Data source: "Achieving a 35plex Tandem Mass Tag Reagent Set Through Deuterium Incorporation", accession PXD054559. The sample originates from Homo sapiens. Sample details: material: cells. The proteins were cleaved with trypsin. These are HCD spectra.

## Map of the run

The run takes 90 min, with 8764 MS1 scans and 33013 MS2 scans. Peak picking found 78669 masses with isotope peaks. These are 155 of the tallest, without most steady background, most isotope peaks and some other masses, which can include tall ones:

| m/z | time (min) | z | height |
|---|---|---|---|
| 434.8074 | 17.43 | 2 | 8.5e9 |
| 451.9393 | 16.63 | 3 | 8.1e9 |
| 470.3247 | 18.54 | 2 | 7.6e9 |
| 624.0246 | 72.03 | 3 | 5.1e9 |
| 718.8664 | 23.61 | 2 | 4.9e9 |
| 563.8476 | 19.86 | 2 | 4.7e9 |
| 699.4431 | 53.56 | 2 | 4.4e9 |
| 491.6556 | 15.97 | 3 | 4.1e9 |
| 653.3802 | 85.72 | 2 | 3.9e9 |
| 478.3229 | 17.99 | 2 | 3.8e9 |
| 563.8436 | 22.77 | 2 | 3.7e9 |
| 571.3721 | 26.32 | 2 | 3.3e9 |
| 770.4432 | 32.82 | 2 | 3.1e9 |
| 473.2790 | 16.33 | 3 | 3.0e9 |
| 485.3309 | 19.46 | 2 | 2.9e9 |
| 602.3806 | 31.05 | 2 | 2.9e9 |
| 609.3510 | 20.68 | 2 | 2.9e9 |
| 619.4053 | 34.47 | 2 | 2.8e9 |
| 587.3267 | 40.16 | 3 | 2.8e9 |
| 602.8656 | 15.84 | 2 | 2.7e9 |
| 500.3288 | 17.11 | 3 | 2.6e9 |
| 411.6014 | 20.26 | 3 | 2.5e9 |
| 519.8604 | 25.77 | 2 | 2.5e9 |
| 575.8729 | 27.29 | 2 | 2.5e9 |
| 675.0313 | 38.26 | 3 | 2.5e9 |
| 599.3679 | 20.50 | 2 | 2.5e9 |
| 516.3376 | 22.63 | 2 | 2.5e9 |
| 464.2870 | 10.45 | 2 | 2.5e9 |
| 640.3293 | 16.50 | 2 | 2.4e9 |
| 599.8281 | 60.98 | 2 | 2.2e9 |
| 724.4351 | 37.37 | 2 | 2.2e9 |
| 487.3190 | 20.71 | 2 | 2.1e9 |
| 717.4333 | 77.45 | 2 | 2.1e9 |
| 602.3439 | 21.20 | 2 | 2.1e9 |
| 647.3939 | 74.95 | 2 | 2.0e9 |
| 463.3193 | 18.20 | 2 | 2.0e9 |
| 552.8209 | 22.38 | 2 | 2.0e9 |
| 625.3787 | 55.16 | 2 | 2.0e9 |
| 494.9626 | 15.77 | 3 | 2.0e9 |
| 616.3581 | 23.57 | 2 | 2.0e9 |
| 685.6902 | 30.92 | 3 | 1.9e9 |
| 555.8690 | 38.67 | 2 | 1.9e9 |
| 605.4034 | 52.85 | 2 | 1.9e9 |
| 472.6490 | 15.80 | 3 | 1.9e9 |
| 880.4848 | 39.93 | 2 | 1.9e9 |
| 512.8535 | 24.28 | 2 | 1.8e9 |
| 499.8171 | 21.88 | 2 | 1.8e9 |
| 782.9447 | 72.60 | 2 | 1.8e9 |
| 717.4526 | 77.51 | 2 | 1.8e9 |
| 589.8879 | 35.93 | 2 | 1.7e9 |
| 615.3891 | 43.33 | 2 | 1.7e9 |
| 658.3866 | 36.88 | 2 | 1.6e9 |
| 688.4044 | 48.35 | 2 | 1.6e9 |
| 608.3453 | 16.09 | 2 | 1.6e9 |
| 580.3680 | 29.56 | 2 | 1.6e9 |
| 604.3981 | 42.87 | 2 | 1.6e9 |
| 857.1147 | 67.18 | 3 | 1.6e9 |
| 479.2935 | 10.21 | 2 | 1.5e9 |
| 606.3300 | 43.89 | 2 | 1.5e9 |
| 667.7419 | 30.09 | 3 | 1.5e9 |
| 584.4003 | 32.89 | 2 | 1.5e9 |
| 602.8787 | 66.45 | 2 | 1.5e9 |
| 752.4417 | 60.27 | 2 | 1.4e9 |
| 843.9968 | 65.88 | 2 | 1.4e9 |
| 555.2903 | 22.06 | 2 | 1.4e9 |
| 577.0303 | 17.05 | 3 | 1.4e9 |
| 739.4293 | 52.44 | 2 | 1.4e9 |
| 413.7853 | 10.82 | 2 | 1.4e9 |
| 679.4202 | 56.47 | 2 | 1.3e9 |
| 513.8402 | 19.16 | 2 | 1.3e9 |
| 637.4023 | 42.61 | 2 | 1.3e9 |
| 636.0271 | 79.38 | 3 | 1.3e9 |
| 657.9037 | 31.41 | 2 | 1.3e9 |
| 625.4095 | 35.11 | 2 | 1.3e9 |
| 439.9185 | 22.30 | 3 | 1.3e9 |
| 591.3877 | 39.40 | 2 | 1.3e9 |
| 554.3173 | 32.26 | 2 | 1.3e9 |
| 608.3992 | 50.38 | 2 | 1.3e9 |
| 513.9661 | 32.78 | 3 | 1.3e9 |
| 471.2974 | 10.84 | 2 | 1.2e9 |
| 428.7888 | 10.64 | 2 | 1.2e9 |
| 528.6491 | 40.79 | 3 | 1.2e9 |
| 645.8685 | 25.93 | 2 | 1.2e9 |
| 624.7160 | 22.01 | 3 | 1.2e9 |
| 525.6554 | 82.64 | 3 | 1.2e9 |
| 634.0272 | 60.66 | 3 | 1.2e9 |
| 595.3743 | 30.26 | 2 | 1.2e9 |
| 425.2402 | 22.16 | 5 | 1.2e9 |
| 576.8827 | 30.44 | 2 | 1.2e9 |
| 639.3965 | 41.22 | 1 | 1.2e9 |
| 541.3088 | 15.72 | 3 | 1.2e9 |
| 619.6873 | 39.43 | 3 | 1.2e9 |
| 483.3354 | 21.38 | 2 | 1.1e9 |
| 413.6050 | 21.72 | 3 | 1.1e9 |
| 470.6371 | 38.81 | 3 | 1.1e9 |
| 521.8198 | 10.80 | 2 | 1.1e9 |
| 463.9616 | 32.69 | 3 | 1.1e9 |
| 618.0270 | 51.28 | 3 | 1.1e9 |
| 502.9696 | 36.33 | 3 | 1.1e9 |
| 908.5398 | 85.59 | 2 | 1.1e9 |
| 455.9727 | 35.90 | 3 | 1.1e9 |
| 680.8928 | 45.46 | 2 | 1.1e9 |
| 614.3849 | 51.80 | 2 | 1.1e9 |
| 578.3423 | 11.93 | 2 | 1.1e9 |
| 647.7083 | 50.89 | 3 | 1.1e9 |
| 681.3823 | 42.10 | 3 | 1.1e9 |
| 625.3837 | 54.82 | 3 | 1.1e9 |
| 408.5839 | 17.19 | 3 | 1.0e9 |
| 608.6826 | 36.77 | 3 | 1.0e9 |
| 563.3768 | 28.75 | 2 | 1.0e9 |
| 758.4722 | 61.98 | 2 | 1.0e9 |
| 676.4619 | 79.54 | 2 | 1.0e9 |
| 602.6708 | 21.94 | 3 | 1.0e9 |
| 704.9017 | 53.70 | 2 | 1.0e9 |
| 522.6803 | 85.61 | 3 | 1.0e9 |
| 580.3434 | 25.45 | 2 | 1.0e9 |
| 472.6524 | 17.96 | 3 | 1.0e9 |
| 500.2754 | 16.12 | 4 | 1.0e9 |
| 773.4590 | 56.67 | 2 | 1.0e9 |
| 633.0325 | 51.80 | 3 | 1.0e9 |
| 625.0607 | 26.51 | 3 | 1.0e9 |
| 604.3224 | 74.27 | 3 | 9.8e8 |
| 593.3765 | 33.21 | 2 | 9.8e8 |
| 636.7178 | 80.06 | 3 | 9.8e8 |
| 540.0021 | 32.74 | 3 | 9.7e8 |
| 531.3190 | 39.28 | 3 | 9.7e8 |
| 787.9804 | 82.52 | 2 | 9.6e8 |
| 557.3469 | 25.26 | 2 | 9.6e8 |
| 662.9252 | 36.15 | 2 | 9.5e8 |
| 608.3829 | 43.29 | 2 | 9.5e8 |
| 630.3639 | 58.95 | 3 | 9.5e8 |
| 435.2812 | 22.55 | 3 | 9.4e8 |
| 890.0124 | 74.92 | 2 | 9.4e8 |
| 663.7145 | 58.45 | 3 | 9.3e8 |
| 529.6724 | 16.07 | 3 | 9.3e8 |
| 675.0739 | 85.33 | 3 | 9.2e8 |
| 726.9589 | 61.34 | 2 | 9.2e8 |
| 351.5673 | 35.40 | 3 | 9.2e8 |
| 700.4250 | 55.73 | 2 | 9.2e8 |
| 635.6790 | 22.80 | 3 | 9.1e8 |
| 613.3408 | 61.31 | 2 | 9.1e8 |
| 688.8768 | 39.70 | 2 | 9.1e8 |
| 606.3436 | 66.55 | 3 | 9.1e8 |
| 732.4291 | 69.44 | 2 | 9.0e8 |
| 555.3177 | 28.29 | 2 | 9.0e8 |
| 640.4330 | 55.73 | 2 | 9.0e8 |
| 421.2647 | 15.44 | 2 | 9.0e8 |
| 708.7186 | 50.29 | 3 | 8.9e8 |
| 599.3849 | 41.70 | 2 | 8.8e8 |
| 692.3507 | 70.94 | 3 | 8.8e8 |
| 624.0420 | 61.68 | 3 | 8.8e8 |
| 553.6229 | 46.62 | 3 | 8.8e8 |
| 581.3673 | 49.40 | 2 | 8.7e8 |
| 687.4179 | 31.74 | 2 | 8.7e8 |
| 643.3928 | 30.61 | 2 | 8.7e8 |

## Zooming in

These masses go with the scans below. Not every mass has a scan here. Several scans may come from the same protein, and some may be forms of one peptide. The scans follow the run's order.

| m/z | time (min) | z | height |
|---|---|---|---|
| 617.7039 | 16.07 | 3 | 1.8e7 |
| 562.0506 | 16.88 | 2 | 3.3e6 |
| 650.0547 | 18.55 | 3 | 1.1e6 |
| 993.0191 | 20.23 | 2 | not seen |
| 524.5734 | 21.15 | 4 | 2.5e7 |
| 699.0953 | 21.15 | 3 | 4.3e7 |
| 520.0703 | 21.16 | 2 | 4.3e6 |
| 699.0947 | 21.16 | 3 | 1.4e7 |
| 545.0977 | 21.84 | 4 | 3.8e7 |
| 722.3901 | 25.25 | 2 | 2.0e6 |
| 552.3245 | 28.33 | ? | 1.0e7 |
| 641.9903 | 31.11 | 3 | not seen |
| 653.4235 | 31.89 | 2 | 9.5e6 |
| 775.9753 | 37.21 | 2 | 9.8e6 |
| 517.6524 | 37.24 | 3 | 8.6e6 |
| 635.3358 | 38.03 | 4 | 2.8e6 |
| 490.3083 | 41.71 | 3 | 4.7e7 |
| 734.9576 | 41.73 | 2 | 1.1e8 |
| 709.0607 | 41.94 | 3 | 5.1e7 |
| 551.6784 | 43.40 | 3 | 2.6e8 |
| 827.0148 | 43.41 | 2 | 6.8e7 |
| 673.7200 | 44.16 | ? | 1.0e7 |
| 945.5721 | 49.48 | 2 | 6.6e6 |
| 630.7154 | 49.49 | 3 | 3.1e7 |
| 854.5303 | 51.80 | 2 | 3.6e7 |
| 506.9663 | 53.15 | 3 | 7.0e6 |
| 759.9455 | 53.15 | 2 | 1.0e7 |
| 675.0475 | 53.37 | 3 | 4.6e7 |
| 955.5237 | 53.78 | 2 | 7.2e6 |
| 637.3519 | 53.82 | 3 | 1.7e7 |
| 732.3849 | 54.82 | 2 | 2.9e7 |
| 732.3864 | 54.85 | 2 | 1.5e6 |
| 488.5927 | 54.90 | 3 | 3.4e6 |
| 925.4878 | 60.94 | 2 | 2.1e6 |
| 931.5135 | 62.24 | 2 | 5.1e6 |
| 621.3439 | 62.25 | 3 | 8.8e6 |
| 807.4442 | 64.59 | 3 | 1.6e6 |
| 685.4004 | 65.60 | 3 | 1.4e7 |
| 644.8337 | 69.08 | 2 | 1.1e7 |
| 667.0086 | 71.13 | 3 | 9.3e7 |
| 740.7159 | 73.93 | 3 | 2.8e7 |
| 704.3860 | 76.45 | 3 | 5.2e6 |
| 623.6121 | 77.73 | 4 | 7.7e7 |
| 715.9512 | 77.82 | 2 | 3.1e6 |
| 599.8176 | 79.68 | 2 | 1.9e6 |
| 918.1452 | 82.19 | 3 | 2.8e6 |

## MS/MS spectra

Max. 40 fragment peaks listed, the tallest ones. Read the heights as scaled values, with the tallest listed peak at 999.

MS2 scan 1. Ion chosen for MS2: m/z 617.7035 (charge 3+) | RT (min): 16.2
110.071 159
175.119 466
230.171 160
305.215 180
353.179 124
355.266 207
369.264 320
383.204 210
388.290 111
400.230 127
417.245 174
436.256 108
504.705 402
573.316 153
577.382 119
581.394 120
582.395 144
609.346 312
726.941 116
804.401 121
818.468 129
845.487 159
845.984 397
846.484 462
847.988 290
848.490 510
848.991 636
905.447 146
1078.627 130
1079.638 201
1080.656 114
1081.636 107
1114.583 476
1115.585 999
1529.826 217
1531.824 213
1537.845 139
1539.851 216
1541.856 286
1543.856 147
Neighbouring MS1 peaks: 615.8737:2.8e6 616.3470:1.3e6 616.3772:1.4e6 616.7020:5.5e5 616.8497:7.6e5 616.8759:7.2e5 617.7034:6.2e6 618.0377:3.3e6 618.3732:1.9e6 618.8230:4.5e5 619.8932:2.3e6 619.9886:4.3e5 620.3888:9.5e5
Putative peptide: (tmtpro)-K(tmtpro)PLTSSSAAPQR
Probability: 0.55
Alternatives: none
Protein: Microtubule-associated protein RP/EB family member 1 (MAPRE1, Q15691), if the peptide is right
Identified fragments: y1 at 175.12; y3 at 400.23; y11 at 1114.58; b1²⁺ at 369.26; y3-NH3 at 383.20; cleaved tag at 305.22

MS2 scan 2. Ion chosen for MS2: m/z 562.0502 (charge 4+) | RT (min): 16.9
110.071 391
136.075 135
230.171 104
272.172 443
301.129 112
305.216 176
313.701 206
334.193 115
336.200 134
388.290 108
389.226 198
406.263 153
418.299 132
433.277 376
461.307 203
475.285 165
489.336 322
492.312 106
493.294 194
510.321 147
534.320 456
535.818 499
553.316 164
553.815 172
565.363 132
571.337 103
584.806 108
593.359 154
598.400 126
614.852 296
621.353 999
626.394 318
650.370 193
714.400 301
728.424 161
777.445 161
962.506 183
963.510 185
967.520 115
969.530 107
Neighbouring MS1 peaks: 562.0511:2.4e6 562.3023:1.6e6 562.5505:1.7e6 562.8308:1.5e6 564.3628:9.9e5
Putative peptide: (tmtpro)-TSQVGAASAPAK(tmtpro)ES(ph)PR
Probability: 0.95
Alternatives: none
Protein: Treacle protein (TCOF1, Q13428)
Identified fragments: y2 at 272.17; y7²⁺ at 584.81; b1 at 406.26; b2 at 493.29; b3 at 621.35; b5 at 777.45; y7-H3PO4²⁺ at 535.82; y8-H3PO4²⁺ at 571.34; y9-H3PO4²⁺ at 614.85; y10-H3PO4²⁺ at 650.37; y12-H3PO4²⁺ at 714.40; b2-H2O at 475.29; a3 at 593.36; cleaved tag at 305.22

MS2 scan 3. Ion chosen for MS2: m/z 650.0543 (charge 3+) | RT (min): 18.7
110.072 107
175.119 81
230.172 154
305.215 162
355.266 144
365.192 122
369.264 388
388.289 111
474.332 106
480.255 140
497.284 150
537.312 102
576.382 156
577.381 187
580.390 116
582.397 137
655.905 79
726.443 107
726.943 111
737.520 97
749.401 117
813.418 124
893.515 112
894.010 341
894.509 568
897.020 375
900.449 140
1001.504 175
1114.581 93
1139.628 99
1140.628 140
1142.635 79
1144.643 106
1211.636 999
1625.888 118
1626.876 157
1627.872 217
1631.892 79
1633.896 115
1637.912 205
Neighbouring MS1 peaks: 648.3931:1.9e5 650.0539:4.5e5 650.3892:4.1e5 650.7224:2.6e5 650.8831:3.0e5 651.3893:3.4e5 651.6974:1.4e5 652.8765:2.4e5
Putative peptide: (tmtpro)-K(tmtpro)PLTSSSAAPQRP
Probability: 0.99
Alternatives: none
Protein: Microtubule-associated protein RP/EB family member 1 (MAPRE1, Q15691)
Identified fragments: y4 at 497.28; y8 at 813.42; y9 at 900.45; y10 at 1001.50; y11 at 1114.58; y12 at 1211.64; b1 at 737.52; b1²⁺ at 369.26; b3²⁺ at 474.33; b9²⁺ at 726.44; y4-NH3 at 480.26; cleaved tag at 305.22; b9²⁺ iso1 at 726.94

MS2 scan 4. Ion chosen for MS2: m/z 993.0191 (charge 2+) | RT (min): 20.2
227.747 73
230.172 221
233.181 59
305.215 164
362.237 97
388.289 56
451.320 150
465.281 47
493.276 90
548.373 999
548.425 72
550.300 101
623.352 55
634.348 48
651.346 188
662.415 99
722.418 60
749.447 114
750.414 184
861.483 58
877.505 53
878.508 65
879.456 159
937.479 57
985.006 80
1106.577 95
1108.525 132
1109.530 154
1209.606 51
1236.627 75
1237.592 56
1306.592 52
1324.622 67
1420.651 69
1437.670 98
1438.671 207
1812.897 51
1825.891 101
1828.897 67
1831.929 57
Putative peptide: (tmtpro)-GMGTVEGGDQSNPK(tmtpro)
Probability: 0.99
Alternatives: none
Protein: Treacle protein (TCOF1, Q13428)
Identified fragments: y1 at 451.32; y2 at 548.37; y3 at 662.42; y4 at 749.45; y5 at 877.51; y8 at 1106.58; b1 at 362.24; b2 at 493.28; b3 at 550.30; b4 at 651.35; b5 at 750.41; b6 at 879.46; b9 at 1108.53; b12 at 1437.67; b11-NH3 at 1306.59; a2 at 465.28; a4 at 623.35; a5 at 722.42; cleaved tag at 305.22; b9 iso1 at 1109.53

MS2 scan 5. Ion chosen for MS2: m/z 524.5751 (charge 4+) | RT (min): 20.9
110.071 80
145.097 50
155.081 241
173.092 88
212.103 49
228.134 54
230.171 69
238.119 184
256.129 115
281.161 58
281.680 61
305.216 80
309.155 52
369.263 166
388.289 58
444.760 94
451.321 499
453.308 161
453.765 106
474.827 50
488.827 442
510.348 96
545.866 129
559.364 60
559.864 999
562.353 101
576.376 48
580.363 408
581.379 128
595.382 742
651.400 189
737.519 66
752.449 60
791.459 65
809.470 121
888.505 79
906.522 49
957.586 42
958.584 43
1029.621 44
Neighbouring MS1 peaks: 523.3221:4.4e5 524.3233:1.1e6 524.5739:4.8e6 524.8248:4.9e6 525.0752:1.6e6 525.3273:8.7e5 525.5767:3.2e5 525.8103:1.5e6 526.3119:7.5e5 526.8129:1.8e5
Putative peptide: (tmtpro)-K(tmtpro)PAAAAAPGTAEK(tmtpro)
Probability: 0.99
Alternatives: none
Protein: Serpin H1 (SERPINH1, P50454)
Identified fragments: y1 at 451.32; y2 at 580.36; y3 at 651.40; y4 at 752.45; y5 at 809.47; y6 at 906.52; y6²⁺ at 453.77; b1 at 737.52; b1²⁺ at 369.26; b3²⁺ at 453.31; b4²⁺ at 488.83; b6²⁺ at 559.86; b7²⁺ at 595.38; y2-H2O at 562.35; y2-H2O²⁺ at 281.68; y5-H2O at 791.46; y6-H2O at 888.51; y6-H2O²⁺ at 444.76; internal TA-CO at 145.10; internal PG at 155.08; internal TA at 173.09; internal PGT-H2O at 238.12; internal PGT at 256.13; cleaved tag at 305.22

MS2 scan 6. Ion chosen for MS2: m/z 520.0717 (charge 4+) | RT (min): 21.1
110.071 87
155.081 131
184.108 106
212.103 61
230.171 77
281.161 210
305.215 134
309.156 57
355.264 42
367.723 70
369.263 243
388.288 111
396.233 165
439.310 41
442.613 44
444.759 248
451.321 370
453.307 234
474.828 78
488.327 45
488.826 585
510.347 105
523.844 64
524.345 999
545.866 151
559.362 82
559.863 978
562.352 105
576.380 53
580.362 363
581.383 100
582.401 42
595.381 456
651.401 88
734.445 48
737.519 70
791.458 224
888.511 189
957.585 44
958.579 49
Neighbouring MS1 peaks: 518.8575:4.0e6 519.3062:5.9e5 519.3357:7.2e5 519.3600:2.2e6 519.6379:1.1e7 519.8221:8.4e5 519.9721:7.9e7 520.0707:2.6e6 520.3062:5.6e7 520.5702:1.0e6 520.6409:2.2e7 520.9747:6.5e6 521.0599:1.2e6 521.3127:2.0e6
Putative peptide: no peptide assigned

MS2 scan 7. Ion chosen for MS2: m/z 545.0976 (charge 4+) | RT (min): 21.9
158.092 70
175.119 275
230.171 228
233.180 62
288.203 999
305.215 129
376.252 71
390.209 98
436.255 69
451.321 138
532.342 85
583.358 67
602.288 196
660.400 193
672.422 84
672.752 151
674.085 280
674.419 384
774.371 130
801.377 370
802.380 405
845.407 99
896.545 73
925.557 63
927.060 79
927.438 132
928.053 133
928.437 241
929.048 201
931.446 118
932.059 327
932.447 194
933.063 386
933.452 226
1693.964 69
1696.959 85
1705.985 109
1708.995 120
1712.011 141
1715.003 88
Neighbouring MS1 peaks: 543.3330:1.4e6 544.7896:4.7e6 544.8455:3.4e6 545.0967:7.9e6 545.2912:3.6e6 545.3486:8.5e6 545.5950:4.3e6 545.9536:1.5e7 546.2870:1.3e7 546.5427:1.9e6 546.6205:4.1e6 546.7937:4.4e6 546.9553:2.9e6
Putative peptide: (tmtpro)-AK(tmtpro)IEDEK(tmtpro)K(tmtpro)
Probability: 0.90
Alternatives: none
Protein: Nucleosome assembly protein 1-like 1 (NAP1L1, P55209)
Identified fragments: y1 at 451.32; b1 at 376.25; b5²⁺ at 583.36; cleaved tag at 305.22

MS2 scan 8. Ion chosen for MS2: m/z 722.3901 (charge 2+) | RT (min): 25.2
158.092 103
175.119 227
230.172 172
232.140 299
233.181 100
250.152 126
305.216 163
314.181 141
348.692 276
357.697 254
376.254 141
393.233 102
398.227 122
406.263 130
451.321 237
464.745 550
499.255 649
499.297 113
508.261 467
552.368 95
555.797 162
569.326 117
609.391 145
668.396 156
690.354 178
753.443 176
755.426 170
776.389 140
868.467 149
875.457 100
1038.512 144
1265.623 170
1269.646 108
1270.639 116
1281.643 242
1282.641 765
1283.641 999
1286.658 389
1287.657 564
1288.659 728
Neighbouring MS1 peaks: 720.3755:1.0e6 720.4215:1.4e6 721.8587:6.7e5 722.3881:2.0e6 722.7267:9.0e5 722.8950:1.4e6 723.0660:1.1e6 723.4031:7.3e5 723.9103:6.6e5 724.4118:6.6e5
Putative peptide: (tmtpro)-TYVSLSQEGR
Probability: 0.99
Alternatives: none
Protein: Cytosolic acyl coenzyme A thioester hydrolase (ACOT7, O00154)
Identified fragments: y1 at 175.12; y2 at 232.14; y7 at 776.39; y8 at 875.46; y9 at 1038.51; b1 at 406.26; b2 at 569.33; b3 at 668.40; b4 at 755.43; y1-NH3 at 158.09; cleaved tag at 305.22

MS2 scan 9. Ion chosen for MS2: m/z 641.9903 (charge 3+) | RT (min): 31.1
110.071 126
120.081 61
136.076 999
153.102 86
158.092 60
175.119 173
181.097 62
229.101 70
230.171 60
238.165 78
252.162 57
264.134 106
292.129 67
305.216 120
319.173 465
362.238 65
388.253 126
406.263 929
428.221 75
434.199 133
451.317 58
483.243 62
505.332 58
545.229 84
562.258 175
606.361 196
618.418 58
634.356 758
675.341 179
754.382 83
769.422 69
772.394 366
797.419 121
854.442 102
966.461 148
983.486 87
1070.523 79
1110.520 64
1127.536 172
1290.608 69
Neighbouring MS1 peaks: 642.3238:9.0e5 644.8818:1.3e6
Putative peptide: (tmtpro)-TPMYGSQT(-h2o)PLQDGSR
Probability: 0.90
Alternatives: none
Protein: Transcription elongation factor SPT5 (SUPT5H, O00267)
Identified fragments: y1 at 175.12; y3 at 319.17; y4 at 434.20; y5 at 562.26; y6 at 675.34; y7 at 772.39; y8²⁺ at 428.22; y9 at 983.49; y10 at 1070.52; y11 at 1127.54; y12 at 1290.61; b1 at 406.26; b3 at 634.36; b4 at 797.42; b5 at 854.44; y1-NH3 at 158.09; y5-NH3 at 545.23; y7-H2O at 754.38; y9-NH3 at 966.46; y9-H2O²⁺ at 483.24; y11-NH3 at 1110.52; a3 at 606.36; a4 at 769.42; internal T(-h2o)P-CO at 153.10; internal T(-h2o)P at 181.10; internal PM at 229.10; Y immonium at 136.08; cleaved tag at 305.22

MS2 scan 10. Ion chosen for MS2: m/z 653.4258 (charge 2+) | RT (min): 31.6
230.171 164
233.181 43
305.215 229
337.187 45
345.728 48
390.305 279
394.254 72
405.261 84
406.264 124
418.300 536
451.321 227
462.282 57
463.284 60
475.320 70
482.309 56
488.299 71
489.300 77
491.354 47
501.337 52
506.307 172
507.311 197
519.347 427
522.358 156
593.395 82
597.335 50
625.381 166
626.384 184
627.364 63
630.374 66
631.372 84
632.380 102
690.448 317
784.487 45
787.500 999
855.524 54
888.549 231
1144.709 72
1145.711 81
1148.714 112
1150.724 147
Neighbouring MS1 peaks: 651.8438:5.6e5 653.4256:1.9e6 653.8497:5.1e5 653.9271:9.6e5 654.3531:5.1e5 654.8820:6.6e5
Putative peptide: (tmtpro)-ITPPAAK(tmtpro)
Probability: 0.99
Alternatives: none
Protein: Nuclear pore complex protein Nup214 (NUP214, P35658)
Identified fragments: y1 at 451.32; y2 at 522.36; y3 at 593.40; y4 at 690.45; y4²⁺ at 345.73; y5 at 787.50; y5²⁺ at 394.25; y6 at 888.55; b1 at 418.30; b2 at 519.35; b5 at 784.49; b6 at 855.52; b2-H2O at 501.34; a1 at 390.31; a2 at 491.35; internal PPAA at 337.19; cleaved tag at 305.22

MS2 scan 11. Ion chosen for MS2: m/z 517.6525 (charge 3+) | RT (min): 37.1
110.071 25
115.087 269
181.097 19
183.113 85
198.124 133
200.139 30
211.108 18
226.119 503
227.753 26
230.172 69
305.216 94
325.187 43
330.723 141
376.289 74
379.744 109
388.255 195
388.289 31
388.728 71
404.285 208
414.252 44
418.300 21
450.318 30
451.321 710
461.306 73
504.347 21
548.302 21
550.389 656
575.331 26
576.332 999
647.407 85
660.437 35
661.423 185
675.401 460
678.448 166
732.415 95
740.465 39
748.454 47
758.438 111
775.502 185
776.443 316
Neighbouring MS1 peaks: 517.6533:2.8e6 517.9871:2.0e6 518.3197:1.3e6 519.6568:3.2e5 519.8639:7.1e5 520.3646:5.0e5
Putative peptide: (tmtpro)-VGDVTPQVK(tmtpro)
Probability: 0.99
Alternatives: none
Protein: Treacle protein (TCOF1, Q13428)
Identified fragments: y1 at 451.32; y2 at 550.39; y3 at 678.45; y4 at 775.50; y4²⁺ at 388.26; b1 at 404.29; b2 at 461.31; b3 at 576.33; b4 at 675.40; b5 at 776.44; y3-H2O at 660.44; y3-NH3 at 661.42; y4-NH3²⁺ at 379.74; b5-H2O at 758.44; a1 at 376.29; a4 at 647.41; a5 at 748.45; internal PQ-CO at 198.12; internal PQ at 226.12; internal PQV at 325.19; cleaved tag at 305.22

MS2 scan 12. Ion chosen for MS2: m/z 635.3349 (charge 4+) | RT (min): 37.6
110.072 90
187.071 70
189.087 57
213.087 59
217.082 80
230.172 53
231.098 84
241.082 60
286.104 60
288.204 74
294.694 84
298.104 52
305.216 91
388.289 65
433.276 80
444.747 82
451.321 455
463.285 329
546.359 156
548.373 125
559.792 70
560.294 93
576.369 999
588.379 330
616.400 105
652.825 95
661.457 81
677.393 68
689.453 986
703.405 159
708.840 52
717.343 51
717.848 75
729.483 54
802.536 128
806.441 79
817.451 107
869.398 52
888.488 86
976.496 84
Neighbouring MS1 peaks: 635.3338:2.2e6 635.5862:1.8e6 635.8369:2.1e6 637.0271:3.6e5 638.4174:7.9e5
Putative peptide: (tmtpro)-GTILISSEEGETEANN(deam)HK(tmtpro)
Probability: 0.95
Alternatives: none
Protein: SUMO-activating enzyme subunit 2 (UBA2, Q9UBT2)
Identified fragments: y1 at 451.32; y2 at 588.38; y2²⁺ at 294.69; y3 at 703.41; y4 at 817.45; y5 at 888.49; y5²⁺ at 444.75; y7²⁺ at 559.79; y9²⁺ at 652.83; y10²⁺ at 717.34; b2 at 463.29; b3 at 576.37; b4 at 689.45; b5 at 802.54; a3 at 548.37; a4 at 661.46; internal EG at 187.07; internal SE-CO at 189.09; internal ET-H2O at 213.09; internal SE at 217.08; internal ET at 231.10; H immonium at 110.07; cleaved tag at 305.22; y7²⁺ iso1 at 560.29; y10²⁺ iso1 at 717.85

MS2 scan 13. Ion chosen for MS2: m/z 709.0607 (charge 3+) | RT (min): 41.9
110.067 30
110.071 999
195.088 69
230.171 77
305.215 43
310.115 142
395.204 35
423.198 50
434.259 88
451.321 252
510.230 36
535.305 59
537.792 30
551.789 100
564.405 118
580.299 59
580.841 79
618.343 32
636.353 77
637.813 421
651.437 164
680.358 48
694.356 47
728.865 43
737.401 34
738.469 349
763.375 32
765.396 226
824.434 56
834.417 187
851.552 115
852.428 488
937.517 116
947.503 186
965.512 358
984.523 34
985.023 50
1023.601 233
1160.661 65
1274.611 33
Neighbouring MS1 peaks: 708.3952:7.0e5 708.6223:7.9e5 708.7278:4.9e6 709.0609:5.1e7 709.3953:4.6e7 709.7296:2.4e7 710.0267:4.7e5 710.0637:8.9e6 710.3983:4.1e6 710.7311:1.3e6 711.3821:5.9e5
Putative peptide: (tmtpro)-ETTESLHGDISSLK(tmtpro)
Probability: 0.99
Alternatives: none
Protein: Nuclear pore complex protein Nup214 (NUP214, P35658)
Identified fragments: y1 at 451.32; y2 at 564.41; y3 at 651.44; y4 at 738.47; y5 at 851.55; y7 at 1023.60; y8 at 1160.66; b1 at 434.26; b2 at 535.31; b3 at 636.35; b4 at 765.40; b5 at 852.43; b6 at 965.51; b7²⁺ at 551.79; b8²⁺ at 580.30; b9 at 1274.61; b9²⁺ at 637.81; b10²⁺ at 694.36; b3-H2O at 618.34; b5-H2O at 834.42; b6-H2O at 947.50; b11-H2O²⁺ at 728.87; a4 at 737.40; a5 at 824.43; a6 at 937.52; internal HG at 195.09; internal HGD at 310.12; internal SLHG at 395.20; internal LHGD at 423.20; H immonium at 110.07; cleaved tag at 305.22

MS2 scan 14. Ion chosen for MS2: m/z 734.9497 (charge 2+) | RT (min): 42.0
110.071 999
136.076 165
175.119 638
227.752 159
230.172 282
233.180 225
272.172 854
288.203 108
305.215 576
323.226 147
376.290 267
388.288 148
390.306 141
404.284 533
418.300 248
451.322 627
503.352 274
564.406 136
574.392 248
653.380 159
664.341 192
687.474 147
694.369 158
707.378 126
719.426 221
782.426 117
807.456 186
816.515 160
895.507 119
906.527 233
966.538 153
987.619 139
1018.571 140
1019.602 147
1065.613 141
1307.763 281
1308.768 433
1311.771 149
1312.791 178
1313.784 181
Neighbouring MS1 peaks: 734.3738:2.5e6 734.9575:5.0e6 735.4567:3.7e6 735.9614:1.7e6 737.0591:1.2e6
Putative peptide: (tmtpro)-VVALESDK(tmtpro)
Probability: 0.99
Alternatives: none
Protein: Dimethyladenosine transferase 2, mitochondrial (TFB2M, Q9H5Q4)
Identified fragments: y1 at 451.32; y3 at 653.38; y4 at 782.43; y5 at 895.51; y6 at 966.54; y7 at 1065.61; b1 at 404.28; b2 at 503.35; b3 at 574.39; b4 at 687.47; b5 at 816.52; b7 at 1018.57; a1 at 376.29; cleaved tag at 305.22

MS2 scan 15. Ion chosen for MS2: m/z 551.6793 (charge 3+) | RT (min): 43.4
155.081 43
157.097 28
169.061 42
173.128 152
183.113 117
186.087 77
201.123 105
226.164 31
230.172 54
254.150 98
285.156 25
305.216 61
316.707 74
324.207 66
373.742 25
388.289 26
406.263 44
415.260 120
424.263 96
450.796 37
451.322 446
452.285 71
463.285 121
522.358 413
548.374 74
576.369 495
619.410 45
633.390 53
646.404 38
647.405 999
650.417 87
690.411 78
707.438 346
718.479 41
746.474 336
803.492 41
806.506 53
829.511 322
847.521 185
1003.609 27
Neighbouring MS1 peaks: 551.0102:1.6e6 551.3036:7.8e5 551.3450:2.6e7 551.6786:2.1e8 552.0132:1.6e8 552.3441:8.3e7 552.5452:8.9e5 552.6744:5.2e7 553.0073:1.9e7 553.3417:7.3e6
Putative peptide: (tmtpro)-TGLAVTVGQAK(tmtpro)
Probability: 0.99
Alternatives: none
Protein: Treacle protein (TCOF1, Q13428)
Identified fragments: y1 at 451.32; y1²⁺ at 226.16; y2 at 522.36; y3 at 650.42; y4 at 707.44; y5 at 806.51; b1 at 406.26; b2 at 463.29; b3 at 576.37; b4 at 647.41; b5 at 746.47; b6 at 847.52; b8 at 1003.61; y3-NH3 at 633.39; y4-NH3 at 690.41; b6-H2O at 829.51; a3 at 548.37; a4 at 619.41; a5 at 718.48; internal VG at 157.10; internal VT-CO at 173.13; internal VT-H2O at 183.11; internal GQ at 186.09; internal VT at 201.12; internal VGQ at 285.16; cleaved tag at 305.22

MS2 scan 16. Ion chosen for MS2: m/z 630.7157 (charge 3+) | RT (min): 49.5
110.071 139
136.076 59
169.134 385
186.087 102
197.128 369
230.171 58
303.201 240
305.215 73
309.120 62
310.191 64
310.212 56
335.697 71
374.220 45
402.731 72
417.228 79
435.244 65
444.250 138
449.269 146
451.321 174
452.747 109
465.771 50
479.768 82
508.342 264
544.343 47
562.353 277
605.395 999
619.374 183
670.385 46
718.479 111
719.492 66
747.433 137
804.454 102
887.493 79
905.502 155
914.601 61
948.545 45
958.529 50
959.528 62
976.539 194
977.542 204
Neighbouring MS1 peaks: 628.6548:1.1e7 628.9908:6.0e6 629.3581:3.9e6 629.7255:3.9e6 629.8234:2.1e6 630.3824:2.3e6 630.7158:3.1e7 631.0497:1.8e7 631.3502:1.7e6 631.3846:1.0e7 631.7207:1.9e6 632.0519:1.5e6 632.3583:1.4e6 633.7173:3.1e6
Putative peptide: (tmtpro)-GSLGQGTAPVLPGK(tmtpro)
Probability: 0.99
Alternatives: none
Protein: Treacle protein (TCOF1, Q13428)
Identified fragments: y1 at 451.32; y2 at 508.34; y3 at 605.40; y3²⁺ at 303.20; y4 at 718.48; y6 at 914.60; b2 at 449.27; b3 at 562.35; b4 at 619.37; b5 at 747.43; b6 at 804.45; b7 at 905.50; b8 at 976.54; b3-H2O at 544.34; b7-H2O at 887.49; b8-H2O at 958.53; a8 at 948.55; internal PV-CO at 169.13; internal GQ at 186.09; internal PV at 197.13; internal PVL at 310.21; cleaved tag at 305.22; b8 iso1 at 977.54

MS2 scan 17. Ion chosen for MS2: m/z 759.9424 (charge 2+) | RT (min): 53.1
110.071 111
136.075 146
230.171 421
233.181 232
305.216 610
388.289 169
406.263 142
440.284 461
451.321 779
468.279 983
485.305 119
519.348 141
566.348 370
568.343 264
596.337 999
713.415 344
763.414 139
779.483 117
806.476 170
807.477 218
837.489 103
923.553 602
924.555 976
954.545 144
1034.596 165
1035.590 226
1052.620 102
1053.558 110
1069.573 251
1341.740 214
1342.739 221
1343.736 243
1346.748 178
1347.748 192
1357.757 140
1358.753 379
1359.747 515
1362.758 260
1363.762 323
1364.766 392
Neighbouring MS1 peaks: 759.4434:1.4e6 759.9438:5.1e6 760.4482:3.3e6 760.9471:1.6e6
Putative peptide: (tmtpro)-YQPLFDK(tmtpro)
Probability: 0.99
Alternatives: none
Protein: Nucleosome assembly protein 1-like 1 (NAP1L1, P55209) (or a close relative)
Identified fragments: y1 at 451.32; y2 at 566.35; y3 at 713.42; y5 at 923.55; b1 at 468.28; b2 at 596.34; b4 at 806.48; a1 at 440.28; a2 at 568.34; Y immonium at 136.08; cleaved tag at 305.22

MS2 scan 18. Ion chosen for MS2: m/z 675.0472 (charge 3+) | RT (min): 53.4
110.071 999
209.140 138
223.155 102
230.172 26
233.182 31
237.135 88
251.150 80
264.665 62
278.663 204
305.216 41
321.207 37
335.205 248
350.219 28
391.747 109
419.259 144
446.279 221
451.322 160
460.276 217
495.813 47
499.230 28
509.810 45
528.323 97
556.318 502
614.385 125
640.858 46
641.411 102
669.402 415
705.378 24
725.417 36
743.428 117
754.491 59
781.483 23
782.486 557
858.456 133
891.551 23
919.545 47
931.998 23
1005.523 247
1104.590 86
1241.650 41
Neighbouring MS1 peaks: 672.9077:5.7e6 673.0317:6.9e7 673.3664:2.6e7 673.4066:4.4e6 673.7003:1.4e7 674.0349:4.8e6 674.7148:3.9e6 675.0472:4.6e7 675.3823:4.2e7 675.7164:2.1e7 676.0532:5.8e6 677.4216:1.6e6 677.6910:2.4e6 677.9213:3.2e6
Putative peptide: (tmtpro)-NHLLHVFDEYK(tmtpro)
Probability: 0.99
Alternatives: none
Protein: Annexin A4 (ANXA4, P09525)
Identified fragments: y1 at 451.32; y2 at 614.39; y3 at 743.43; y4 at 858.46; y5 at 1005.52; y6 at 1104.59; y7 at 1241.65; b1 at 419.26; b2 at 556.32; b2²⁺ at 278.66; b3 at 669.40; b3²⁺ at 335.21; b4 at 782.49; b4²⁺ at 391.75; b5 at 919.55; b5²⁺ at 460.28; b6²⁺ at 509.81; b8²⁺ at 640.86; b9²⁺ at 705.38; y3-H2O at 725.42; a2 at 528.32; a3 at 641.41; a4 at 754.49; a5 at 891.55; internal HV-CO at 209.14; internal HL-CO at 223.16; internal HV at 237.14; internal HL at 251.15; internal LHV at 350.22; internal HVFD at 499.23; H immonium at 110.07; cleaved tag at 305.22

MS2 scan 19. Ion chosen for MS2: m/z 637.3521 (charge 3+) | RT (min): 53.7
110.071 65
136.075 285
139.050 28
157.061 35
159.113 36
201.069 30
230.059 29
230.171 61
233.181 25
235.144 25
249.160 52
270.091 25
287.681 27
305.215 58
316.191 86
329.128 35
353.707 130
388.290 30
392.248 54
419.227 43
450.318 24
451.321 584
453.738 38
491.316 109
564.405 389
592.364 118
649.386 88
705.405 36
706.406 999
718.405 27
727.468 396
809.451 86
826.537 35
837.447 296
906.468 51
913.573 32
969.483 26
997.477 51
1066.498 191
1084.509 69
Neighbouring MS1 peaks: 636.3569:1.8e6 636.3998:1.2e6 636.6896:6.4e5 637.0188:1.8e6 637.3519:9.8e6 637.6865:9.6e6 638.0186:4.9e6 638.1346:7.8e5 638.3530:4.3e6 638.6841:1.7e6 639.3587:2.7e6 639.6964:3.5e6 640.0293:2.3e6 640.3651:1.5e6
Putative peptide: (tmtpro)-SVTGGMC(cam)SVYLK(tmtpro)
Probability: 0.99
Alternatives: none
Protein: Transcription elongation factor SPT5 (SUPT5H, O00267)
Identified fragments: y1 at 451.32; y2 at 564.41; y3 at 727.47; y4 at 826.54; y5 at 913.57; b1 at 392.25; b2 at 491.32; b3 at 592.36; b4 at 649.39; b5 at 706.41; b6 at 837.45; b7 at 997.48; b8 at 1084.51; b8-H2O at 1066.50; a6 at 809.45; a7 at 969.48; Y immonium at 136.08; cleaved tag at 305.22

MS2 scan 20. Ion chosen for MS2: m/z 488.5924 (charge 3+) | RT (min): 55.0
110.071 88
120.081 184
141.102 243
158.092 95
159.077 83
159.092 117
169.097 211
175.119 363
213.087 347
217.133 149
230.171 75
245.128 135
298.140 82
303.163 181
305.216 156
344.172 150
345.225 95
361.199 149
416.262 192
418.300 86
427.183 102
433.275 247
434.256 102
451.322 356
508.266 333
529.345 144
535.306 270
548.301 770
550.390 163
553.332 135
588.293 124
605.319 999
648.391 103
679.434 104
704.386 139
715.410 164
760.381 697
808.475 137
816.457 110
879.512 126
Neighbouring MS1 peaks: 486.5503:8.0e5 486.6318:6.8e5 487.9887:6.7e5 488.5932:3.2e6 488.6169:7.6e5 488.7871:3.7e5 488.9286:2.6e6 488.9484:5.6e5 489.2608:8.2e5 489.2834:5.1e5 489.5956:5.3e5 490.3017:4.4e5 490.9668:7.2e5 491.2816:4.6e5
Putative peptide: (tmtpro)-QDPDVPFWR
Probability: 0.99
Alternatives: none
Protein: Enhancer of mRNA-decapping protein 4 (EDC4, Q6P2E9)
Identified fragments: y1 at 175.12; y2 at 361.20; y3 at 508.27; y4 at 605.32; y4²⁺ at 303.16; y5 at 704.39; b1 at 433.28; b2 at 548.30; b4 at 760.38; y1-NH3 at 158.09; y2-NH3 at 344.17; y4-NH3 at 588.29; internal DP at 213.09; internal PF-CO at 217.13; internal PF at 245.13; internal DPDV at 427.18; F immonium at 120.08; W immonium at 159.09; cleaved tag at 305.22

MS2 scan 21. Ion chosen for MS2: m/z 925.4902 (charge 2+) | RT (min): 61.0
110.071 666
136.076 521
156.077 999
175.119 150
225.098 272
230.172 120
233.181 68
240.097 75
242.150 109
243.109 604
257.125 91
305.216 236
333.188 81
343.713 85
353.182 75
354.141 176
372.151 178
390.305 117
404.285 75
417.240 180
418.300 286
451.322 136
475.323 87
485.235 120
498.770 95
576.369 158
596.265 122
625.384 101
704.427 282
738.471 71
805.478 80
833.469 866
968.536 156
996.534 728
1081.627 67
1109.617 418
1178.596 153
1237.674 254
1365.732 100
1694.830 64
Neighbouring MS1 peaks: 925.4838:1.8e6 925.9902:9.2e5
Putative peptide: (tmtpro)-LGTQEYLQQLESH
Probability: 0.99
Alternatives: none
Protein: Enhancer of mRNA-decapping protein 4 (EDC4, Q6P2E9)
Identified fragments: y1 at 156.08; y2 at 243.11; y3 at 372.15; y4 at 485.24; b1 at 418.30; b2 at 475.32; b3 at 576.37; b4 at 704.43; b5 at 833.47; b6 at 996.53; b7 at 1109.62; b8 at 1237.67; b9 at 1365.73; y2-H2O at 225.10; y3-H2O at 354.14; y5-NH3 at 596.27; a1 at 390.31; a5 at 805.48; a6 at 968.54; a7 at 1081.63; internal LQ at 242.15; internal QQ at 257.13; H immonium at 110.07; Y immonium at 136.08; cleaved tag at 305.22

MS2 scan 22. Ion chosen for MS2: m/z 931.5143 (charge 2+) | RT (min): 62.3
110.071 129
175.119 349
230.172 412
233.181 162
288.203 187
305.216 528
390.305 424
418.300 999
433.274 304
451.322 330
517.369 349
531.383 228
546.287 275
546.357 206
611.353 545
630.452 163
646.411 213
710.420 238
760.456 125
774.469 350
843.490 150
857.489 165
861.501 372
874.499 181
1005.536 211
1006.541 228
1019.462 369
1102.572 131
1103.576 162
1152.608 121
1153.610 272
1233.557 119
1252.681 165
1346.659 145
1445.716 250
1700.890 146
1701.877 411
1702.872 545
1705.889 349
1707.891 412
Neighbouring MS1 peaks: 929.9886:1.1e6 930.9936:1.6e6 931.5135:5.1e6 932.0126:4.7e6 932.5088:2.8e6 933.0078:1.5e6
Putative peptide: (tmtpro)-LVENGGMFVC(cam)K(tmtpro)
Probability: 0.99
Alternatives: none
Protein: Transcription elongation factor SPT5 (SUPT5H, O00267)
Identified fragments: y1 at 451.32; y2 at 611.35; y3 at 710.42; y4 at 857.49; y7 at 1102.57; b1 at 418.30; b2 at 517.37; b3 at 646.41; b4 at 760.46; b6 at 874.50; b7 at 1005.54; b8 at 1152.61; a1 at 390.31; cleaved tag at 305.22; b7 iso1 at 1006.54; y7 iso1 at 1103.58

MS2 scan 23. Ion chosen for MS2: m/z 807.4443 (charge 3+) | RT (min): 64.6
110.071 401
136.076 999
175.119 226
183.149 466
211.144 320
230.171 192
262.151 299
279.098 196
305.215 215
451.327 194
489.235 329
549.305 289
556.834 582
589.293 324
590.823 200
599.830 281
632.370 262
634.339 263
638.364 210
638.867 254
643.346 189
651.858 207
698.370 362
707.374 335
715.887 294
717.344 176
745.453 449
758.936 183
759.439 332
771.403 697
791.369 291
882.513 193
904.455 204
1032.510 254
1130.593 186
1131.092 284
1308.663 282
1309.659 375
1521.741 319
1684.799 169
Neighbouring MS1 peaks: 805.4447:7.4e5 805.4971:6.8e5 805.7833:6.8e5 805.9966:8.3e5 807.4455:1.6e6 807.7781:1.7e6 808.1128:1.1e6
Putative peptide: (tmtpro)-K(tmtpro)YPDYIQIAMPTESR
Probability: 0.99
Alternatives: none
Protein: Phosphatidylcholine:ceramide cholinephosphotransferase 2 (SGMS2, Q8NHU3)
Identified fragments: y1 at 175.12; y2 at 262.15; y5 at 589.29; y7 at 791.37; y8 at 904.46; y9 at 1032.51; y11 at 1308.66; b4²⁺ at 556.83; b5²⁺ at 638.36; b7²⁺ at 758.94; internal PDYI at 489.24; Y immonium at 136.08; cleaved tag at 305.22; b5²⁺ iso1 at 638.87; b7²⁺ iso1 at 759.44; y11 iso1 at 1309.66

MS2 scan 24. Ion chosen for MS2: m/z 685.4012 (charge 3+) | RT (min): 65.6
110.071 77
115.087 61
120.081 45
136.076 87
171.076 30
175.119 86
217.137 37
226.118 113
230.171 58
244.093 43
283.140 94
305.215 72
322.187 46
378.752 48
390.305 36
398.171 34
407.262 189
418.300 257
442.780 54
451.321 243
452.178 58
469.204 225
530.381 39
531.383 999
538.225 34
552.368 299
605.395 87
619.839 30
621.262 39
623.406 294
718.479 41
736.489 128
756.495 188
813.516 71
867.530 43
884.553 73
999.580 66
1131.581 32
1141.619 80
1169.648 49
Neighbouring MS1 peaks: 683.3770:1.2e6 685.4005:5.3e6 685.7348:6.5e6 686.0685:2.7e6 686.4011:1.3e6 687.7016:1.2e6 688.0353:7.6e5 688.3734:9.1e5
Putative peptide: (tmtpro)-IIPQGADSTMLATK(tmtpro)
Probability: 0.99
Alternatives: none
Protein: Nuclear pore complex protein Nup214 (NUP214, P35658)
Identified fragments: y1 at 451.32; y2 at 552.37; y3 at 623.41; y4 at 736.49; y5 at 867.53; b1 at 418.30; b2 at 531.38; b4 at 756.50; b5 at 813.52; b6 at 884.55; b7 at 999.58; y3-H2O at 605.40; y4-H2O at 718.48; b9-H2O at 1169.65; a1 at 390.31; internal PQ at 226.12; internal GAD at 244.09; internal PQG at 283.14; internal PQGAD at 469.20; cleaved tag at 305.22

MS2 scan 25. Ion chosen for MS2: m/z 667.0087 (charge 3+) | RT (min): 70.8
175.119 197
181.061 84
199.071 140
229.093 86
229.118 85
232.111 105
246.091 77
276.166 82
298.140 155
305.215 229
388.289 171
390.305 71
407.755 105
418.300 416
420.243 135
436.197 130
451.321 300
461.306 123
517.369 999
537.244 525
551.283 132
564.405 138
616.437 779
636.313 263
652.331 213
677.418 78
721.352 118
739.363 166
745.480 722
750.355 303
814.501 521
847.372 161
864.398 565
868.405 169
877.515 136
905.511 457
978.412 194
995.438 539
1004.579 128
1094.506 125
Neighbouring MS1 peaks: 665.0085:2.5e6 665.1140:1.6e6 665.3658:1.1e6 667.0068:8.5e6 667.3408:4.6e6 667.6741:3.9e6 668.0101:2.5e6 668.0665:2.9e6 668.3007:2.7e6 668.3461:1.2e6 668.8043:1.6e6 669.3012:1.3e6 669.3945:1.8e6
Putative peptide: (tmtpro)-LVVEC(cam)VMNNVTC(cam)TR
Probability: 0.99
Alternatives: none
Protein: Fatty acid-binding protein 5 (FABP5, Q01469)
Identified fragments: y1 at 175.12; y2 at 276.17; y3 at 436.20; y4 at 537.24; y5 at 636.31; y6 at 750.36; y7 at 864.40; y8 at 995.44; y9 at 1094.51; b1 at 418.30; b2 at 517.37; b3 at 616.44; b4 at 745.48; b5 at 905.51; b6 at 1004.58; y7-NH3 at 847.37; y8-NH3 at 978.41; a1 at 390.31; a5 at 877.52; internal NN at 229.09; internal VE at 229.12; internal MN at 246.09; cleaved tag at 305.22

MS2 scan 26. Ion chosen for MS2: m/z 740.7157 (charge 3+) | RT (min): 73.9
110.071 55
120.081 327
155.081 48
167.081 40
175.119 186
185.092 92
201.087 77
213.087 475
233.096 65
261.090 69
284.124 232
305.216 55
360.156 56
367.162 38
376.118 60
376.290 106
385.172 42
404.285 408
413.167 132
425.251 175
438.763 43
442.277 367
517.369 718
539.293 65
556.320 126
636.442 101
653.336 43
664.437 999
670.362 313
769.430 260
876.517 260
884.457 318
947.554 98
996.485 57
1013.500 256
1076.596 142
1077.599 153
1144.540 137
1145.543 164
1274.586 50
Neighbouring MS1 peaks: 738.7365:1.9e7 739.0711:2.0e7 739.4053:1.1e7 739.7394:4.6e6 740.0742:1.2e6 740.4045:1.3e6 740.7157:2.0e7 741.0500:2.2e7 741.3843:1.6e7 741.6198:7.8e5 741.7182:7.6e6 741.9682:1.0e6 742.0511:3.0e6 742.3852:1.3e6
Putative peptide: (tmtpro)-VIFPDAEMEDVNNPGLR
Probability: 0.99
Alternatives: none
Protein: Mitochondrial tRNA methylthiotransferase CDK5RAP1 (CDK5RAP1, Q96SZ6)
Identified fragments: y1 at 175.12; y4 at 442.28; y5 at 556.32; y6 at 670.36; y7 at 769.43; y8 at 884.46; y9 at 1013.50; y10 at 1144.54; b1 at 404.29; b2 at 517.37; b3 at 664.44; b5 at 876.52; b6 at 947.55; b7 at 1076.60; y4-NH3 at 425.25; y5-NH3 at 539.29; y6-NH3 at 653.34; a1 at 376.29; a3 at 636.44; internal PG at 155.08; internal PD-CO at 185.09; internal AE at 201.09; internal PD at 213.09; internal EM-CO at 233.10; internal EM at 261.09; internal PDA at 284.12; internal FPD at 360.16; internal MED at 376.12; internal PDAE at 413.17; F immonium at 120.08; cleaved tag at 305.22; b7 iso1 at 1077.60; y10 iso1 at 1145.54

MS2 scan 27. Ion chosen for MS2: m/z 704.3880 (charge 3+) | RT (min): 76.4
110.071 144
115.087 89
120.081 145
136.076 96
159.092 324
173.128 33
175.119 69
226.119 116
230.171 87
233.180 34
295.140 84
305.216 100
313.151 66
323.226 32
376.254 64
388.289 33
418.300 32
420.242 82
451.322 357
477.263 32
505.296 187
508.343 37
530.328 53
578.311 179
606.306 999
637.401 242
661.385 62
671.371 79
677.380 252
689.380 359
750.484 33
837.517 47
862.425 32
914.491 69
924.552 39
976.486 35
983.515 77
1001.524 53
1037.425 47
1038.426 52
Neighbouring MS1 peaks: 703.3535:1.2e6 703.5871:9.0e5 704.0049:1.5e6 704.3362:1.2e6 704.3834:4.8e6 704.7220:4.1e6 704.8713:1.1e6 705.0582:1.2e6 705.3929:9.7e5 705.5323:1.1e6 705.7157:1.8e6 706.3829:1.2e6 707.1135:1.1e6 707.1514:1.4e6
Putative peptide: (tmtpro)-AEPSPQSWSSLWK(tmtpro)
Probability: 0.99
Alternatives: none
Protein: Nesprin-2 (SYNE2, Q8WXH0)
Identified fragments: y1 at 451.32; y2 at 637.40; y3 at 750.48; y4 at 837.52; y5 at 924.55; b1 at 376.25; b2 at 505.30; b4 at 689.38; b6 at 914.49; b7 at 1001.52; b4-H2O at 671.37; b7-H2O at 983.52; a4 at 661.39; internal SPQ-H2O at 295.14; internal SPQ at 313.15; W immonium at 159.09; cleaved tag at 305.22

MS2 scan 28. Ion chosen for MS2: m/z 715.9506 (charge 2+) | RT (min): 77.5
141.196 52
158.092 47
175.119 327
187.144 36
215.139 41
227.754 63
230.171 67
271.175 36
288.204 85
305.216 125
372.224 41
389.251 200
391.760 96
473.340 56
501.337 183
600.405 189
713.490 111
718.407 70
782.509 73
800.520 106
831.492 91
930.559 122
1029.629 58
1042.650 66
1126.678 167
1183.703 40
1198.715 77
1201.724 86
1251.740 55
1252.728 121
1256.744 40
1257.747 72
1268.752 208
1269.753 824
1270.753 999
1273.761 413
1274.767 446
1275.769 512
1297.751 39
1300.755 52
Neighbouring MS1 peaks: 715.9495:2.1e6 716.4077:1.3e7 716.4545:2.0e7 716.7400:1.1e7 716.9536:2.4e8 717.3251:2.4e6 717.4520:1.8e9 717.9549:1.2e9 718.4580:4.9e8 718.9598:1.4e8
Putative peptide: (tmtpro)-PVVLSLETLR
Probability: 0.99
Alternatives: none
Protein: Nesprin-2 (SYNE2, Q8WXH0)
Identified fragments: y1 at 175.12; y2 at 288.20; y3 at 389.25; y6 at 718.41; y7 at 831.49; y8 at 930.56; y9 at 1029.63; b2 at 501.34; b3 at 600.41; b4 at 713.49; b5 at 800.52; b7 at 1042.65; y1-NH3 at 158.09; y2-NH3 at 271.18; y3-NH3 at 372.22; b5-H2O at 782.51; a2 at 473.34; cleaved tag at 305.22

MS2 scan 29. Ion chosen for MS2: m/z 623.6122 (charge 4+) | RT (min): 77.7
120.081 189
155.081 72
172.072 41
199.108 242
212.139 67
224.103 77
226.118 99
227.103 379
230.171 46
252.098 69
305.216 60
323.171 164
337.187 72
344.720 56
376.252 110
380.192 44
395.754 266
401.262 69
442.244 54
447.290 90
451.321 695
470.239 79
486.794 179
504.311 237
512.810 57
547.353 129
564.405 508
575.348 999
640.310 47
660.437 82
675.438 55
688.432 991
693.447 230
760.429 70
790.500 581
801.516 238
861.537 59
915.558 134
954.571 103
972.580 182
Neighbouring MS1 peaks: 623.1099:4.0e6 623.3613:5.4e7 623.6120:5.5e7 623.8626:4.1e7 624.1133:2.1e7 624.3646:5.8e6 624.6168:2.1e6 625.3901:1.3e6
Putative peptide: (tmtpro)-AAGALLNGPPQFSTAPEIK(tmtpro) isolated at M+1
Probability: 0.98
Alternatives: none
Protein: CCR4-NOT transcription complex subunit 3 (CNOT3, O75175)
Identified fragments: y1 at 451.32; y2 at 564.41; y3 at 693.45; y4 at 790.50; y4²⁺ at 395.75; y5 at 861.54; b1 at 376.25; b2 at 447.29; b3 at 504.31; b4 at 575.35; b5 at 688.43; b6 at 801.52; b7 at 915.56; b8 at 972.58; y3-H2O at 675.44; b8-H2O at 954.57; a4 at 547.35; a5 at 660.44; internal GP at 155.08; internal NG at 172.07; internal PE-CO at 199.11; internal PQ at 226.12; internal PE at 227.10; internal PPQ at 323.17; internal GPPQ at 380.19; internal PPQF at 470.24; F immonium at 120.08; cleaved tag at 305.22

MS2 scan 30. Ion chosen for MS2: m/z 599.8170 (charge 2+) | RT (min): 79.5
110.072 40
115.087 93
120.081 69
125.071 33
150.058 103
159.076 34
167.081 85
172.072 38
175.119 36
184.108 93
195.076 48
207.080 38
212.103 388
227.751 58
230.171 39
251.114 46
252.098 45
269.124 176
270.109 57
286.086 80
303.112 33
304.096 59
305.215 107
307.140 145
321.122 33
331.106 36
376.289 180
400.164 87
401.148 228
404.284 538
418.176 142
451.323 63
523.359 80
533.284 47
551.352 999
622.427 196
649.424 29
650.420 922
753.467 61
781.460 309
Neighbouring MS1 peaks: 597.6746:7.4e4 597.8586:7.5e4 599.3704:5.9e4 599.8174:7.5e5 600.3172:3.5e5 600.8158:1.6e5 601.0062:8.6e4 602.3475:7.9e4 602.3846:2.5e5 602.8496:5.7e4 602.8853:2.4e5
Putative peptide: (tmtpro)-VFVMPNGM
Probability: 0.99
Alternatives: none
Protein: Proteasome activator complex subunit 3 (PSME3, P61289)
Identified fragments: y1 at 150.06; y2 at 207.08; y3 at 321.12; y4 at 418.18; b1 at 404.28; b2 at 551.35; b3 at 650.42; b4 at 781.46; y3-H2O at 303.11; y3-NH3 at 304.10; y4-H2O at 400.16; y4-NH3 at 401.15; a1 at 376.29; a2 at 523.36; a3 at 622.43; a4 at 753.47; internal NG at 172.07; internal PN-CO at 184.11; internal PN at 212.10; internal PNG at 269.12; F immonium at 120.08; cleaved tag at 305.22

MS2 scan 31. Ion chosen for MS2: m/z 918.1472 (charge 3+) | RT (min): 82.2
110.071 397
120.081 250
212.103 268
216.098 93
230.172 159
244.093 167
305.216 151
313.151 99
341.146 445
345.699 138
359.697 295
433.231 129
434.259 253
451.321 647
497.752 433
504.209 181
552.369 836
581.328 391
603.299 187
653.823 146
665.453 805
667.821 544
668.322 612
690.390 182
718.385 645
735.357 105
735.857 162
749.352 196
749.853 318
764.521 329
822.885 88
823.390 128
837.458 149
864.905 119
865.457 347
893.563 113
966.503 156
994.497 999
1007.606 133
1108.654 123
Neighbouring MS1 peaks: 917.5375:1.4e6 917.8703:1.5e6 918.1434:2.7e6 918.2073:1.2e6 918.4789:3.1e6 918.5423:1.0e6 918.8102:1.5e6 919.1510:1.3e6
Putative peptide: (tmtpro)-EFHFEPNEYFTNEVLTK(tmtpro)
Probability: 0.99
Alternatives: none
Protein: Nucleosome assembly protein 1-like 1 (NAP1L1, P55209)
Identified fragments: y1 at 451.32; y2 at 552.37; y3 at 665.45; y4 at 764.52; y5 at 893.56; y6 at 1007.61; y7 at 1108.65; b1 at 434.26; b2 at 581.33; b3 at 718.39; b3²⁺ at 359.70; b4 at 865.46; b4²⁺ at 433.23; b5 at 994.50; b5²⁺ at 497.75; b7²⁺ at 603.30; b8²⁺ at 667.82; b9²⁺ at 749.35; b10²⁺ at 822.89; b11-NH3²⁺ at 864.91; a3 at 690.39; a4 at 837.46; a5 at 966.50; internal PN at 212.10; internal TN at 216.10; internal NE at 244.09; internal EPN at 341.15; internal PNEY at 504.21; H immonium at 110.07; F immonium at 120.08; cleaved tag at 305.22; b8²⁺ iso1 at 668.32; b9²⁺ iso1 at 749.85; b10²⁺ iso1 at 823.39

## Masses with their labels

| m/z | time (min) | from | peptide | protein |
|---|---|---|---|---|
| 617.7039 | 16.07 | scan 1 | (tmtpro)-K(tmtpro)PLTSSSAAPQR (uncertain) | MAPRE1, if the peptide is right |
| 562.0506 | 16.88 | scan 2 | (tmtpro)-TSQVGAASAPAK(tmtpro)ES(ph)PR | TCOF1 |
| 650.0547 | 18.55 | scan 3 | (tmtpro)-K(tmtpro)PLTSSSAAPQRP | MAPRE1 |
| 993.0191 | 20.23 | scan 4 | (tmtpro)-GMGTVEGGDQSNPK(tmtpro) | TCOF1 |
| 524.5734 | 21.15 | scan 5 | (tmtpro)-K(tmtpro)PAAAAAPGTAEK(tmtpro) | SERPINH1 |
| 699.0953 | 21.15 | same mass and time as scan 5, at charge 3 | (tmtpro)-K(tmtpro)PAAAAAPGTAEK(tmtpro) | SERPINH1 |
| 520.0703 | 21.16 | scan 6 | unlabelled | - |
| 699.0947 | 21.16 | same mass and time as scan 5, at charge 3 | (tmtpro)-K(tmtpro)PAAAAAPGTAEK(tmtpro) | SERPINH1 |
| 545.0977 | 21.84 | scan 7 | (tmtpro)-AK(tmtpro)IEDEK(tmtpro)K(tmtpro) | NAP1L1 |
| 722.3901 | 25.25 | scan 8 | (tmtpro)-TYVSLSQEGR | ACOT7 |
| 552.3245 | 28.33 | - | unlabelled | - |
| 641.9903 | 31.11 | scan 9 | (tmtpro)-TPMYGSQT(-h2o)PLQDGSR | SUPT5H |
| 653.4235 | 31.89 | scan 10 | (tmtpro)-ITPPAAK(tmtpro) | NUP214 |
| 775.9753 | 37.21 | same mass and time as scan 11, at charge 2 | (tmtpro)-VGDVTPQVK(tmtpro) | TCOF1 |
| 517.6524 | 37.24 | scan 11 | (tmtpro)-VGDVTPQVK(tmtpro) | TCOF1 |
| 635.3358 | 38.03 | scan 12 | (tmtpro)-GTILISSEEGETEANN(deam)HK(tmtpro) | UBA2 |
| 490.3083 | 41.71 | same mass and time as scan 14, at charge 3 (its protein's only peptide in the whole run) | (tmtpro)-VVALESDK(tmtpro) | TFB2M (rests on one peptide) |
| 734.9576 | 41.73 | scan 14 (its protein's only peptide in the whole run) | (tmtpro)-VVALESDK(tmtpro) | TFB2M (rests on one peptide) |
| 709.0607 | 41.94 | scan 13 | (tmtpro)-ETTESLHGDISSLK(tmtpro) | NUP214 |
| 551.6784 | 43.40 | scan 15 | (tmtpro)-TGLAVTVGQAK(tmtpro) | TCOF1 |
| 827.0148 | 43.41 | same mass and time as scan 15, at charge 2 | (tmtpro)-TGLAVTVGQAK(tmtpro) | TCOF1 |
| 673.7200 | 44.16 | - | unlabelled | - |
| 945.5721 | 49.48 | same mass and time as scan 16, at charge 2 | (tmtpro)-GSLGQGTAPVLPGK(tmtpro) | TCOF1 |
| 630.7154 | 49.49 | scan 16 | (tmtpro)-GSLGQGTAPVLPGK(tmtpro) | TCOF1 |
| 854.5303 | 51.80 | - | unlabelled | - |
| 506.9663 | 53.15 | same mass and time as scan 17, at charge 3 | (tmtpro)-YQPLFDK(tmtpro) | NAP1L1 (or a close relative) |
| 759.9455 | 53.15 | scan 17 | (tmtpro)-YQPLFDK(tmtpro) | NAP1L1 (or a close relative) |
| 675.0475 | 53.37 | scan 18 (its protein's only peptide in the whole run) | (tmtpro)-NHLLHVFDEYK(tmtpro) | ANXA4 (rests on one peptide) |
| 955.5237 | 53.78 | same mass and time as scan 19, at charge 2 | (tmtpro)-SVTGGMC(cam)SVYLK(tmtpro) | SUPT5H |
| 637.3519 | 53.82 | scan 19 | (tmtpro)-SVTGGMC(cam)SVYLK(tmtpro) | SUPT5H |
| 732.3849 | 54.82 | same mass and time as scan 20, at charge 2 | (tmtpro)-QDPDVPFWR | EDC4 |
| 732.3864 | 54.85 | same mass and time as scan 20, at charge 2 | (tmtpro)-QDPDVPFWR | EDC4 |
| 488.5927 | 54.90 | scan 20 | (tmtpro)-QDPDVPFWR | EDC4 |
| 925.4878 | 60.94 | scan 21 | (tmtpro)-LGTQEYLQQLESH | EDC4 |
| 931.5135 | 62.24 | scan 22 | (tmtpro)-LVENGGMFVC(cam)K(tmtpro) | SUPT5H |
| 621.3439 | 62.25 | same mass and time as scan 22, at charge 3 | (tmtpro)-LVENGGMFVC(cam)K(tmtpro) | SUPT5H |
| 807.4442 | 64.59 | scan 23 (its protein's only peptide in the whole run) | (tmtpro)-K(tmtpro)YPDYIQIAMPTESR | SGMS2 (rests on one peptide) |
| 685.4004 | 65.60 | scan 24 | (tmtpro)-IIPQGADSTMLATK(tmtpro) | NUP214 |
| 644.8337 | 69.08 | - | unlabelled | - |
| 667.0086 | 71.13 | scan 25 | (tmtpro)-LVVEC(cam)VMNNVTC(cam)TR | FABP5 |
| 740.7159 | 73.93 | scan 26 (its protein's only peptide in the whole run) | (tmtpro)-VIFPDAEMEDVNNPGLR | CDK5RAP1 (rests on one peptide) |
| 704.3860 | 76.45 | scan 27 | (tmtpro)-AEPSPQSWSSLWK(tmtpro) | SYNE2 |
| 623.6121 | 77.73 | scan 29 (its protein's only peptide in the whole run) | (tmtpro)-AAGALLNGPPQFSTAPEIK(tmtpro) isolated at M+1 | CNOT3 (rests on one peptide) |
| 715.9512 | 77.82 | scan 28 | (tmtpro)-PVVLSLETLR | SYNE2 |
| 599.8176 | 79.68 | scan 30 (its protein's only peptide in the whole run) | (tmtpro)-VFVMPNGM | PSME3 (rests on one peptide) |
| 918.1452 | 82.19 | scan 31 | (tmtpro)-EFHFEPNEYFTNEVLTK(tmtpro) | NAP1L1 |

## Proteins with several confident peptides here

- Scans 2, 4, 11, 15 and 16: 5 peptides of Treacle protein (TCOF1, Q13428). These scans cover residues 245-253, 368-383, 706-716, 733-746 and 1424-1437 of its 1488 residues.
- Scans 7, 17 and 31: 3 peptides of Nucleosome assembly protein 1-like 1 (NAP1L1, P55209). These scans cover residues 110-116, 150-157 and 215-231 of its 391 residues. 1 of the peptides could also come from a close relative.
- Scans 9, 19 and 22: 3 peptides of Transcription elongation factor SPT5 (SUPT5H, O00267). These scans cover residues 629-639, 784-798 and 1006-1017 of its 1087 residues.
- Scans 10, 13 and 24: 3 peptides of Nuclear pore complex protein Nup214 (NUP214, P35658). These scans cover residues 669-675, 756-769 and 1060-1073 of its 2090 residues.
- Scans 20 and 21: 2 peptides of Enhancer of mRNA-decapping protein 4 (EDC4, Q6P2E9). These scans cover residues 360-368 and 1143-1155 of its 1401 residues.
- Scans 27 and 28: 2 peptides of Nesprin-2 (SYNE2, Q8WXH0). These scans cover residues 4133-4145 and 5305-5314 of its 6885 residues.